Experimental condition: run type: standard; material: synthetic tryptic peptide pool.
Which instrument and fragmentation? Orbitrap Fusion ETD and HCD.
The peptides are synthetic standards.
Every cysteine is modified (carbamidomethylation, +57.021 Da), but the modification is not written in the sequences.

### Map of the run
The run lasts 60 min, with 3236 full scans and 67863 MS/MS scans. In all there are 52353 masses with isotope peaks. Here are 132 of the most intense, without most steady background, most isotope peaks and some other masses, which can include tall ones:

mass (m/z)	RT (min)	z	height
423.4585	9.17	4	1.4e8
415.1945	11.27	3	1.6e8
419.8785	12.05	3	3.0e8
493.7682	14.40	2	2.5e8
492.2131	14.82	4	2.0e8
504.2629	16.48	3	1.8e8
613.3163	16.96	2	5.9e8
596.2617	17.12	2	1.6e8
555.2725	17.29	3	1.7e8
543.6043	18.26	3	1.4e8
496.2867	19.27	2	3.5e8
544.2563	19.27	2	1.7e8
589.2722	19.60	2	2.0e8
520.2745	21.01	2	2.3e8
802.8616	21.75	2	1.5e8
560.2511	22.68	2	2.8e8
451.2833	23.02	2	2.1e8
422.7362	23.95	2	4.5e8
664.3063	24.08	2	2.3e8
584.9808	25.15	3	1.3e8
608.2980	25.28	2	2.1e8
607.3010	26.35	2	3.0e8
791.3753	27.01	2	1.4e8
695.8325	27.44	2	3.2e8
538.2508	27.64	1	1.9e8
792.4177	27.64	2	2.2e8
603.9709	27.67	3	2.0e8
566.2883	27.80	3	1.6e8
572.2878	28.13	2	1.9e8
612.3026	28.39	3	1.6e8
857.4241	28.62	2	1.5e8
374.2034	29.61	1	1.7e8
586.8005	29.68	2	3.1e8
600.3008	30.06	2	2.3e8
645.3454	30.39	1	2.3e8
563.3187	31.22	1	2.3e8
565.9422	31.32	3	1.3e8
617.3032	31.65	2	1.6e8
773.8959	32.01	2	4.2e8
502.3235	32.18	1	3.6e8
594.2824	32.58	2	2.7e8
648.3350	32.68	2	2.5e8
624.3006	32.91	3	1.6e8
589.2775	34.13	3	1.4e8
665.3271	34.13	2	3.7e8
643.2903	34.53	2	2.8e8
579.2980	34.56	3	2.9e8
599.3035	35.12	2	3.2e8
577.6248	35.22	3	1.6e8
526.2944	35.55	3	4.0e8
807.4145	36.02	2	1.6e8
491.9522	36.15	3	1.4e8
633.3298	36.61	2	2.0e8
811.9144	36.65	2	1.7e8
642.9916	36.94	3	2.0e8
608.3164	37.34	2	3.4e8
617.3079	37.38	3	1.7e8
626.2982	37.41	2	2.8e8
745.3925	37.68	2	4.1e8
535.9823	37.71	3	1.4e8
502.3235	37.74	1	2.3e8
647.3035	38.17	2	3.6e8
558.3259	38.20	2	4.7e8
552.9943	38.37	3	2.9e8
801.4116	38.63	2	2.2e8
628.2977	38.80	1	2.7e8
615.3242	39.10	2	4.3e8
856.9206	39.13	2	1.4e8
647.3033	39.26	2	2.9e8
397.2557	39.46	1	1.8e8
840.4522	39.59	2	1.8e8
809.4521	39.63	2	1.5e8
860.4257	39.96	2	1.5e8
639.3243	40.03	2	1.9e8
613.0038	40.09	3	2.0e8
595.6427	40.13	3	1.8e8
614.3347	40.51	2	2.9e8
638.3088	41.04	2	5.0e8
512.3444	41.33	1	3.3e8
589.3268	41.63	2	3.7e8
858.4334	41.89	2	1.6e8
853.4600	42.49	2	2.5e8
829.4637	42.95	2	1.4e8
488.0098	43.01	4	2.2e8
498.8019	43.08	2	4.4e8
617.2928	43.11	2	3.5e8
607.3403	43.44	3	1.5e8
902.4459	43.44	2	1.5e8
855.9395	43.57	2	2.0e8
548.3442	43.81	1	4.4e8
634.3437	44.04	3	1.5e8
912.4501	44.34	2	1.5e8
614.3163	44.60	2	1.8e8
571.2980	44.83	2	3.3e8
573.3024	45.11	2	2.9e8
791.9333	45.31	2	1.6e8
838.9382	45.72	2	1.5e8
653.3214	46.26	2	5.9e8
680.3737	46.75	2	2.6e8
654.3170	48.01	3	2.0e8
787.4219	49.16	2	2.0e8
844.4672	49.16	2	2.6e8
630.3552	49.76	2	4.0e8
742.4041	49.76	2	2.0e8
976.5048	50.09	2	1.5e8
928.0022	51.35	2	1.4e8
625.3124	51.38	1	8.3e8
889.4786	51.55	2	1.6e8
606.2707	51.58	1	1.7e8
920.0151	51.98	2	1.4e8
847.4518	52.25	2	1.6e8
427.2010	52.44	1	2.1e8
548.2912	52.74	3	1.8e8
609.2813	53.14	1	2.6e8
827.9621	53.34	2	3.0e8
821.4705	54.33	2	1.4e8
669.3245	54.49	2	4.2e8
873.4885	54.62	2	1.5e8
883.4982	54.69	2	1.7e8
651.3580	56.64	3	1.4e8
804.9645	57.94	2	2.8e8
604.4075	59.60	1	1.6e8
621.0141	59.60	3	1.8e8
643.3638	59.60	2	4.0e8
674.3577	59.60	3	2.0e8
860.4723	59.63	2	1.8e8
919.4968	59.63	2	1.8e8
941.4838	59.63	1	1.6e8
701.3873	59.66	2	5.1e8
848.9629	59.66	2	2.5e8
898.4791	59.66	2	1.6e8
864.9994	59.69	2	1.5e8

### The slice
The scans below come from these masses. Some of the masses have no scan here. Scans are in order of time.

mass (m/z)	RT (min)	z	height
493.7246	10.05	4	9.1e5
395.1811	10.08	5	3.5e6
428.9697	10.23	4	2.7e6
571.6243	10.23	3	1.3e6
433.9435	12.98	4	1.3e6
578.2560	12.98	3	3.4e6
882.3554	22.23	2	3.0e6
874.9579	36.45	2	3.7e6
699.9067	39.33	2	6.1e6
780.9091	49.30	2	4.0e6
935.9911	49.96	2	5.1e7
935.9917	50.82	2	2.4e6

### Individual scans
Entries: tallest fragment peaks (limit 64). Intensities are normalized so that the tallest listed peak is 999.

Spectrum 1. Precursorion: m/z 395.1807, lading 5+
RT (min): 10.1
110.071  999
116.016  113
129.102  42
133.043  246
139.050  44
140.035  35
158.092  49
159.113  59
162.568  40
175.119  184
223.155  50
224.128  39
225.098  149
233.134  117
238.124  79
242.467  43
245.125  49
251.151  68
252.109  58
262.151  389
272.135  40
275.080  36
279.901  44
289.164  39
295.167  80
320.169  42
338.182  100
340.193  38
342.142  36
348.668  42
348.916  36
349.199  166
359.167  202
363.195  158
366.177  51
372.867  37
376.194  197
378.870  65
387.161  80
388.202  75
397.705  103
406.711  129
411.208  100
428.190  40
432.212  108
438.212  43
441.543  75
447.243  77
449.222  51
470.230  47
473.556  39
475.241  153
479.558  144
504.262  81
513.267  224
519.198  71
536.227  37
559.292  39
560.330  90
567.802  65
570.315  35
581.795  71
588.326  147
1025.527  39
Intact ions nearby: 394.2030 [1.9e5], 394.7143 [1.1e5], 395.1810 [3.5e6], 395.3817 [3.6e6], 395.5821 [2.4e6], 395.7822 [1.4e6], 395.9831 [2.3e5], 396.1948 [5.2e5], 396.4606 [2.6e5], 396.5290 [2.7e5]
Candidate: HSLHLHSVNHCNCNSR, 0.99
Fragment ions:
immonium H	110.071
immonium C(cam)	133.043
y(1)-NH3	158.092
y(1)	175.119
internal LH-CO	223.155
b(2)	225.098
b(4) 2+	238.124
b(6) 3+	242.467
y(2)-NH3	245.125
internal LH	251.151
internal NH	252.109
y(2)	262.151
internal CN	275.080
b(3)-H2O	320.169
b(3)	338.182
y(3)-NH3	359.167
b(6) 2+	363.195
y(3)	376.194
b(10) 3+	388.202
b(7)-H2O 2+	397.705
b(7) 2+	406.711
internal HSVN	438.212
b(11) 3+	441.543
b(8)-H2O 2+	447.243
b(4)	475.241
b(12) 3+	479.558
b(9)-H2O 2+	504.262
b(9) 2+	513.267
y(4)-NH3	519.198
y(4)	536.227
a(5)	560.330
b(5)-H2O	570.315
b(10) 2+	581.795
b(5)	588.326
b(9)	1025.527

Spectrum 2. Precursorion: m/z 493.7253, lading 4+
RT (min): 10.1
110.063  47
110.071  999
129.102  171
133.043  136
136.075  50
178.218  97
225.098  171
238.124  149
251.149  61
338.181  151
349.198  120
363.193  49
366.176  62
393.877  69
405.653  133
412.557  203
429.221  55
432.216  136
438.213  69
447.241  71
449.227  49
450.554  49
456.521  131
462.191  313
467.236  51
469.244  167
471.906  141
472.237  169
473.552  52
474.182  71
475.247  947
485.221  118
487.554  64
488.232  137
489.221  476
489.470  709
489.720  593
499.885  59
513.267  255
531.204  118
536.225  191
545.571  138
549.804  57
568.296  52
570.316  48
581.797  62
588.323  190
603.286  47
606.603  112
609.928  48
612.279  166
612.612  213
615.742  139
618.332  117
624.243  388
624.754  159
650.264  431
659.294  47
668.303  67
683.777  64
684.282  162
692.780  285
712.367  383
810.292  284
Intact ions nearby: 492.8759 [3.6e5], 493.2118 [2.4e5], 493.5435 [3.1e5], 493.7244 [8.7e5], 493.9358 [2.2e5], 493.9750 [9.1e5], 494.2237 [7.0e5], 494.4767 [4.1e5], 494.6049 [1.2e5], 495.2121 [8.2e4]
The same neutral mass as scan 1, in a different charge state and at about the same time. The peaks in common include that scan's b(3), b(4), b(4) 2+, b(5), b(6) 2+, b(9) 2+, b(10) 2+ and y(4).
Candidate: HSLHLHSVNHCNCNSR, 0.99
Fragment ions:
immonium H	110.071
immonium C(cam)	133.043
b(2)	225.098
b(4) 2+	238.124
internal LH	251.149
b(3)	338.181
b(6) 2+	363.193
y(6) 2+	405.653
internal HSVN	438.213
b(8)-H2O 2+	447.241
y(11) 3+	462.191
y(7) 2+	474.182
b(4)	475.247
precursor-H2O 4+	489.221
precursor-NH3 4+	489.470
precursor-NH3 4+ isotope	489.720
y(12) 3+	499.885
b(9) 2+	513.267
y(8) 2+	531.204
y(4)	536.225
y(13) 3+	545.571
b(5)-H2O	570.316
b(10) 2+	581.797
b(5)	588.323
y(15) 3+	612.279
y(15) 3+ isotope	612.612
y(10)-NH3 2+	615.742
y(5)	650.264
y(11)-H2O 2+	683.777
y(11) 2+	692.780
y(6)	810.292

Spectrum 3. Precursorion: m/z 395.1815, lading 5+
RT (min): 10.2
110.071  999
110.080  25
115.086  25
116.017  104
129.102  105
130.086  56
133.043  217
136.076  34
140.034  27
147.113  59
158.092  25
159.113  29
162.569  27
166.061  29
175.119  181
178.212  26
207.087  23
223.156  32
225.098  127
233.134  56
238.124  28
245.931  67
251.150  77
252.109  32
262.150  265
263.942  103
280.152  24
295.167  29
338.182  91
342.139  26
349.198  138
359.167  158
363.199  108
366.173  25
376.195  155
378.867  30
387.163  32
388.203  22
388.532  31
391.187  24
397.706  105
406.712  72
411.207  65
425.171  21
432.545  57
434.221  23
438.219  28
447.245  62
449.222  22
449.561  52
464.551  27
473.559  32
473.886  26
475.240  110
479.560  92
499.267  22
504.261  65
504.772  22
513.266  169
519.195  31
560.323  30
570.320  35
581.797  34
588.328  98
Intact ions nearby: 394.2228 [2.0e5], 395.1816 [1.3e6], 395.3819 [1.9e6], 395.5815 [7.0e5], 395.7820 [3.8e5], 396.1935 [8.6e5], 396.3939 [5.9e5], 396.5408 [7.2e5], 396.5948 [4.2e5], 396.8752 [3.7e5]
The same neutral mass as scan 2, in a different charge state and at about the same time. The peaks in common include scan 2's b(2), b(3), b(4), b(4) 2+, b(5), b(6) 2+, b(9) 2+ and b(10) 2+.
Candidate: HSLHLHSVNHCNCNSR, 0.99
Fragment ions:
immonium H	110.071
immonium C(cam)	133.043
y(1)-NH3	158.092
y(1)	175.119
b(2)-H2O	207.087
internal LH-CO	223.156
b(2)	225.098
b(4) 2+	238.124
internal LH	251.150
internal NH	252.109
y(2)	262.150
b(3)	338.182
y(3)-NH3	359.167
b(6) 2+	363.199
y(3)	376.195
b(10) 3+	388.203
b(10) 3+ isotope	388.532
b(7)-H2O 2+	397.706
b(7) 2+	406.712
b(8)-H2O 2+	447.245
b(4)	475.240
b(12) 3+	479.560
b(9)-H2O 2+	504.261
b(9)-H2O 2+ isotope	504.772
b(9) 2+	513.266
y(4)-NH3	519.195
a(5)	560.323
b(5)-H2O	570.320
b(10) 2+	581.797
b(5)	588.328

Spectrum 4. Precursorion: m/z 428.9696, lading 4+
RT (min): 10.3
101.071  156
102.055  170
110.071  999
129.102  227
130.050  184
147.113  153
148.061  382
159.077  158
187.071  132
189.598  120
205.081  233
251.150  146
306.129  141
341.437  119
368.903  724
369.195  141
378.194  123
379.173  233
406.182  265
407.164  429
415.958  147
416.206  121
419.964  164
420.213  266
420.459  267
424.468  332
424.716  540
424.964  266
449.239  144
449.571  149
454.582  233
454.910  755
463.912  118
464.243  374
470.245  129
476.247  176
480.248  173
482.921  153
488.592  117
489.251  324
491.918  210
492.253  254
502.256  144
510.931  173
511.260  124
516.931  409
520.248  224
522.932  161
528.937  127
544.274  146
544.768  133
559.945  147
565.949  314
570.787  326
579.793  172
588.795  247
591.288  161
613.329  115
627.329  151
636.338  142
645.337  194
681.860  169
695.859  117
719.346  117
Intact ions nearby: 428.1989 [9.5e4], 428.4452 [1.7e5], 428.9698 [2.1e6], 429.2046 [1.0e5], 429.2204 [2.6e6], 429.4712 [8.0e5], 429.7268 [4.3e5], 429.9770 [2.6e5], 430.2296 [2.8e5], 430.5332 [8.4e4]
Candidate: QSAHLAQHQRIHTGE, 0.99
Fragment ions:
a(1)	101.071
immonium E	102.055
immonium H	110.071
y(1)-H2O	130.050
y(1)	148.061
internal SA	159.077
y(2)-H2O	187.071
y(2)	205.081
internal HL	251.150
y(3)	306.129
b(4)-H2O	406.182
b(4)-NH3	407.164
precursor-H2O 4+	424.468
precursor-NH3 4+	424.716
precursor-NH3 4+ isotope	424.964
y(12) 3+	476.247
y(8)-H2O 2+	480.248
y(8) 2+	489.251
b(5)-NH3	520.248
y(14) 3+	528.937
y(9)-H2O 2+	544.274
y(9)-NH3 2+	544.768
b(10)-NH3 2+	570.787
y(10)-H2O 2+	579.793
y(10) 2+	588.795
b(6)-NH3	591.288
b(11)-NH3 2+	627.329
y(11)-H2O 2+	636.338
y(11) 2+	645.337
b(12)-NH3 2+	695.859
b(7)-NH3	719.346

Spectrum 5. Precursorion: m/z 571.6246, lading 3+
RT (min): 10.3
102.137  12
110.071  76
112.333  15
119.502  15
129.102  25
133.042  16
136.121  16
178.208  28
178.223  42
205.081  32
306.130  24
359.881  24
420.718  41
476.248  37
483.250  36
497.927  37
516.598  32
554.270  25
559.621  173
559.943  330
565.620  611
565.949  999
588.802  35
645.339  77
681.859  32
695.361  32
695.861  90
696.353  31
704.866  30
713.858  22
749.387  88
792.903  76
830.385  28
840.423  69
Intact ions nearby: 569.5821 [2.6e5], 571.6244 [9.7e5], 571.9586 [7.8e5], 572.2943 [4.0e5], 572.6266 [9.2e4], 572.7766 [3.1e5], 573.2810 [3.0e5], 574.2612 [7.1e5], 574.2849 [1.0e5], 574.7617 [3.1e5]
The same neutral mass as scan 4, in a different charge state and at about the same time. The peaks in common include that scan's y(2), y(3), y(10) 2+, y(11) 2+ and y(12) 3+.
Candidate: QSAHLAQHQRIHTGE, 0.99
Fragment ions:
immonium H	110.071
y(2)	205.081
y(3)	306.130
y(7) 2+	420.718
y(12) 3+	476.248
precursor-H2O 3+	565.620
precursor-NH3 3+	565.949
y(10) 2+	588.802
y(11) 2+	645.339
b(12)-NH3 2+	695.861
b(12)-NH3 2+ isotope	696.353
y(12)-H2O 2+	704.866
y(12) 2+	713.858
y(13) 2+	749.387
y(14) 2+	792.903
y(7)	840.423

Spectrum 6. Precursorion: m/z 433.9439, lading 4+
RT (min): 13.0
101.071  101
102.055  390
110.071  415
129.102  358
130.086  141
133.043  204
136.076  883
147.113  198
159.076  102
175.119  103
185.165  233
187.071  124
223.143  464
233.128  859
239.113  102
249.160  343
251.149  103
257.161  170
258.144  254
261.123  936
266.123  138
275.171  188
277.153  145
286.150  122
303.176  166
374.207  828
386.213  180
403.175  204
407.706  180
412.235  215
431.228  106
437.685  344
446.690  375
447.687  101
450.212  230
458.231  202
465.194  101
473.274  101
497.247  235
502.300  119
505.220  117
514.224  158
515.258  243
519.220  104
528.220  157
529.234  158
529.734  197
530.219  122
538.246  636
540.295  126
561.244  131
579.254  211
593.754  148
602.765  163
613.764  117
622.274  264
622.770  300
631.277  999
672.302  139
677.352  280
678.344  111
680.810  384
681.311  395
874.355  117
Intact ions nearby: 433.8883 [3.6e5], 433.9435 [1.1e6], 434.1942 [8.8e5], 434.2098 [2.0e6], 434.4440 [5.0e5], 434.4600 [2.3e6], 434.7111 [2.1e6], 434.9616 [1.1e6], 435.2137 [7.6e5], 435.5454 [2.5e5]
Candidate: IHEHCQSYVEM[Oxidation]QR, 0.99
Fragment ions:
immonium Q	101.071
immonium E	102.055
immonium H	110.071
immonium C(cam)	133.043
immonium Y	136.076
y(1)	175.119
b(2)	251.149
y(2)-NH3	286.150
y(2)	303.176
y(3)-CH4SO	386.213
b(6) 2+	403.175
b(7)-H2O 2+	437.685
b(7) 2+	446.690
y(3)	450.212
y(4)-CH4SO	515.258
b(8)-H2O 2+	519.220
b(8) 2+	528.220
y(4)-H2O	561.244
y(4)	579.254
b(7)-H2O	874.355

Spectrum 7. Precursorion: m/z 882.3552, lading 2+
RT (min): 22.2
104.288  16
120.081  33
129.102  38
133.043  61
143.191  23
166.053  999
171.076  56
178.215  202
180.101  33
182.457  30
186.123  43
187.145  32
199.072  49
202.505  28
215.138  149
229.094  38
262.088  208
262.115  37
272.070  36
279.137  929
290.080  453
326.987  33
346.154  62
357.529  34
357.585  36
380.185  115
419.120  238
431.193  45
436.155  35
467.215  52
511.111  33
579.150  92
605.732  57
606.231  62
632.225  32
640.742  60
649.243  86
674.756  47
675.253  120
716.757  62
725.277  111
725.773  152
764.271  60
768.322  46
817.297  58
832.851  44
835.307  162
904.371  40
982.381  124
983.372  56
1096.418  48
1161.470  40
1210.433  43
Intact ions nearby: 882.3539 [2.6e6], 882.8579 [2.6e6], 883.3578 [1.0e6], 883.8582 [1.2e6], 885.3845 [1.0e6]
Candidate: CEECGKAFNNSSTLM[Oxidation], 0.99
Fragment ions:
immonium F	120.081
a(1)	133.043
y(1)	166.053
internal GK	186.123
y(2)-CH4SO	215.138
internal NN	229.094
a(2)	262.088
internal FN	262.115
b(2)-H2O	272.070
y(2)	279.137
b(2)	290.080
internal CGK	346.154
y(3)	380.185
b(3)	419.120
y(4)	467.215
b(4)	579.150
b(10) 2+	605.732
b(10) 2+ isotope	606.231
b(11)-NH3 2+	640.742
b(11) 2+	649.243
b(6)	764.271
b(7)-H2O	817.297
b(7)	835.307
b(8)	982.381
b(8) isotope	983.372
b(9)	1096.418

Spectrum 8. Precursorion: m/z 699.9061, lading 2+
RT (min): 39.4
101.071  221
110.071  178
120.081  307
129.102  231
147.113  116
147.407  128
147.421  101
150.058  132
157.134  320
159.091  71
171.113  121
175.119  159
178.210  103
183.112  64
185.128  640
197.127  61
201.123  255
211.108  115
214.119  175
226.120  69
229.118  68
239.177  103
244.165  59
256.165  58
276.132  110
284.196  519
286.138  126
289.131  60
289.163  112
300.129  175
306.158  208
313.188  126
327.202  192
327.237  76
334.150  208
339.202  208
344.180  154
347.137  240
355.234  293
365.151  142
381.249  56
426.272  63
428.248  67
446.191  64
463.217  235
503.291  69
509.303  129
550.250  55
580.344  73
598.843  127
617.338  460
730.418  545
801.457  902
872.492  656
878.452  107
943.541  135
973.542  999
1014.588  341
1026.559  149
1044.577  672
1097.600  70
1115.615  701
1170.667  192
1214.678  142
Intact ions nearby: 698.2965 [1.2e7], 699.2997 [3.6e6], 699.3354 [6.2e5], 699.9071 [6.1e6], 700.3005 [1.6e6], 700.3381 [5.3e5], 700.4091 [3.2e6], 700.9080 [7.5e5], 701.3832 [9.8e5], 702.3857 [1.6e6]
Candidate: ALVAATAALNTLNR, 0.99
Fragment ions:
a(2)	157.134
internal VA	171.113
y(1)	175.119
b(2)	185.128
internal AAL	256.165
b(3)	284.196
y(2)	289.163
a(4)	327.237
b(4)	355.234
b(5)	426.272
y(4)	503.291
b(6)-H2O	509.303
b(7)-H2O	580.344
y(12)-H2O 2+	598.843
y(5)	617.338
y(6)	730.418
y(7)	801.457
y(8)	872.492
y(9)	973.542
y(10)-H2O	1026.559
y(10)	1044.577
y(11)-H2O	1097.600
y(11)	1115.615
y(12)	1214.678

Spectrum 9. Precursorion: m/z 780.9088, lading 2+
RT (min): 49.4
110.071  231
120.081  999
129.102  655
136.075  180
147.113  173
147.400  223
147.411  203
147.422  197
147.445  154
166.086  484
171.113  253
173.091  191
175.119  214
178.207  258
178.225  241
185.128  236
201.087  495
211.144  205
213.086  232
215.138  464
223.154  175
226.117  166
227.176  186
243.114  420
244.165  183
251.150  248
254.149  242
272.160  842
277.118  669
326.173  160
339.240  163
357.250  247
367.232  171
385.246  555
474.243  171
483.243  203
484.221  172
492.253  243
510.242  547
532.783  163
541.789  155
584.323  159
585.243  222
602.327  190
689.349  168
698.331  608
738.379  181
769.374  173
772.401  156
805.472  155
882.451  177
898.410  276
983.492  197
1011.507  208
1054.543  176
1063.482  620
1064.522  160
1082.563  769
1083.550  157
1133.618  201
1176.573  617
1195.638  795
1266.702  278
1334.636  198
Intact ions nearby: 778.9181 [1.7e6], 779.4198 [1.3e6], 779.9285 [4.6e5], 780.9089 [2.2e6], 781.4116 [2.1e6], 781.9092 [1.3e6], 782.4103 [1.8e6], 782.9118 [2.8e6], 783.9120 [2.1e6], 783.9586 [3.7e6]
Candidate: IGTLLCSTHVLAEF, 0.98
Fragment ions:
immonium H	110.071
immonium F	120.081
y(1)	166.086
b(2)	171.113
internal AE-CO	173.091
internal LA	185.128
internal AE	201.087
internal TL	215.138
internal LL	227.176
a(3)	244.165
b(3)-H2O	254.149
b(3)	272.160
y(2)-H2O	277.118
a(4)	357.250
b(4)-H2O	367.232
b(4)	385.246
internal LLCS	474.243
b(9)-H2O 2+	483.243
b(9) 2+	492.253
b(10)-H2O 2+	532.783
b(10) 2+	541.789
b(13)-H2O 2+	689.349
precursor-NH3 2+	772.401
b(9)	983.492
y(9)	1063.482
b(10)	1082.563
b(10) isotope	1083.550
y(10)	1176.573
b(11)	1195.638
b(12)	1266.702

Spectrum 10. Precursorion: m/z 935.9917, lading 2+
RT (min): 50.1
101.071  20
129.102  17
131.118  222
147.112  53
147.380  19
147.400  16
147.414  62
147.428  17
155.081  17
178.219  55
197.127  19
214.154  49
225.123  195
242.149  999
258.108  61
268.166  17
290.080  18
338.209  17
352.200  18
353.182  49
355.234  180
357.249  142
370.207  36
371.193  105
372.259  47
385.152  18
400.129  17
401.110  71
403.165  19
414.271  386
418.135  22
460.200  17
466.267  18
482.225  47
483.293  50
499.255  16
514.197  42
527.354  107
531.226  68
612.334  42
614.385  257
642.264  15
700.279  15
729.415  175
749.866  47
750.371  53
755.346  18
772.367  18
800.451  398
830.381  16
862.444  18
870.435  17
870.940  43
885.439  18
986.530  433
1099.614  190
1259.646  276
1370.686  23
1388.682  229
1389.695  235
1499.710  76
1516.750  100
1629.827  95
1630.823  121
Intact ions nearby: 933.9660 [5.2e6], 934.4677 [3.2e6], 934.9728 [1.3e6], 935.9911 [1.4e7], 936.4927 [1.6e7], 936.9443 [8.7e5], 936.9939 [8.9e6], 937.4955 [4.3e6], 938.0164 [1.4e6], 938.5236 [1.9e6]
Candidate: LQLQECLWADSLGPLK, 0.99
Fragment ions:
immonium Q	101.071
y(1)-H2O	129.102
y(1)	147.112
internal GP	155.081
a(2)	214.154
b(2)-NH3	225.123
b(2)	242.149
internal QE	258.108
internal LGP	268.166
internal EC	290.080
b(3)-NH3	338.209
internal LQE-H2O	353.182
b(3)	355.234
y(3)	357.249
internal QLQ	370.207
internal LQE	371.193
internal ECL-H2O	385.152
internal QEC-H2O	400.129
internal ECL	403.165
y(4)	414.271
internal QEC	418.135
internal CLW	460.200
b(4)-NH3	466.267
b(4)	483.293
internal QLQE	499.255
y(5)	527.354
internal LQEC	531.226
b(5)	612.334
y(6)	614.385
y(7)	729.415
y(13)-H2O 2+	749.866
y(13)-H2O 2+ isotope	750.371
b(6)-NH3	755.346
b(6)	772.367
y(8)	800.451
y(15)-H2O 2+	870.435
y(15)-NH3 2+	870.940
y(9)	986.530
y(10)	1099.614
y(11)	1259.646
y(12)-H2O	1370.686
y(12)	1388.682
y(12) isotope	1389.695
y(13)-NH3	1499.710
y(13)	1516.750
y(14)	1629.827
y(14) isotope	1630.823

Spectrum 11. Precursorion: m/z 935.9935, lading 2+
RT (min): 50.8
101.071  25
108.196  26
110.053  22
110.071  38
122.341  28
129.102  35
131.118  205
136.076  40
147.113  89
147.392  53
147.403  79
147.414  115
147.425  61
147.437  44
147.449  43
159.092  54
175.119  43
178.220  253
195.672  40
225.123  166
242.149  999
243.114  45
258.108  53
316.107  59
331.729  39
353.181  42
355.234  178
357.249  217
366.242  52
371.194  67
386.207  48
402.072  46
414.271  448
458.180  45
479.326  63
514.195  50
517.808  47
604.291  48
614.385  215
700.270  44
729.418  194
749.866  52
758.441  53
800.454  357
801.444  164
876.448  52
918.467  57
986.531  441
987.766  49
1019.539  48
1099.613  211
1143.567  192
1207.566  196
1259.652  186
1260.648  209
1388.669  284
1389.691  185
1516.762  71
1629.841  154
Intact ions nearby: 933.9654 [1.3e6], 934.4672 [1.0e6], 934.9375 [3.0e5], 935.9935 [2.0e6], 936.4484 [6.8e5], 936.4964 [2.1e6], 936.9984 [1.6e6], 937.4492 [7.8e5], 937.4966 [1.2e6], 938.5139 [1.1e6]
The same precursor as scan 10. The peaks in common include scan 10's y(7), y(8), y(9), y(10), y(11), y(12), y(13) and y(14).
Candidate: LQLQECLWADSLGPLK, 0.99
Fragment ions:
immonium Q	101.071
y(1)-H2O	129.102
y(1)	147.113
immonium W	159.092
b(2)-NH3	225.123
b(2)	242.149
internal QE	258.108
internal LQE-H2O	353.181
b(3)	355.234
y(3)	357.249
internal LQE	371.194
y(4)	414.271
y(6)	614.385
y(7)	729.418
y(13)-H2O 2+	749.866
y(8)	800.454
y(8) isotope	801.444
y(9)	986.531
y(10)	1099.613
y(11)	1259.652
y(11) isotope	1260.648
y(12)	1388.669
y(12) isotope	1389.691
y(13)	1516.762
y(14)	1629.841

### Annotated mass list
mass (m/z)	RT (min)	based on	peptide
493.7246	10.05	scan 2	HSLHLHSVNHCNCNSR
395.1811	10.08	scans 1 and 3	HSLHLHSVNHCNCNSR
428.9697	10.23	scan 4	QSAHLAQHQRIHTGE
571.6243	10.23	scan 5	QSAHLAQHQRIHTGE
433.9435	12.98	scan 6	IHEHCQSYVEM[Oxidation]QR
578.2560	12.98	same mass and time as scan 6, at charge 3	IHEHCQSYVEM[Oxidation]QR
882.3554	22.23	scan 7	CEECGKAFNNSSTLM[Oxidation]
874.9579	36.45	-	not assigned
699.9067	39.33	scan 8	ALVAATAALNTLNR
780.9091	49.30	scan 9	IGTLLCSTHVLAEF
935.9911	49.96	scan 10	LQLQECLWADSLGPLK
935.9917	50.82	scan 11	LQLQECLWADSLGPLK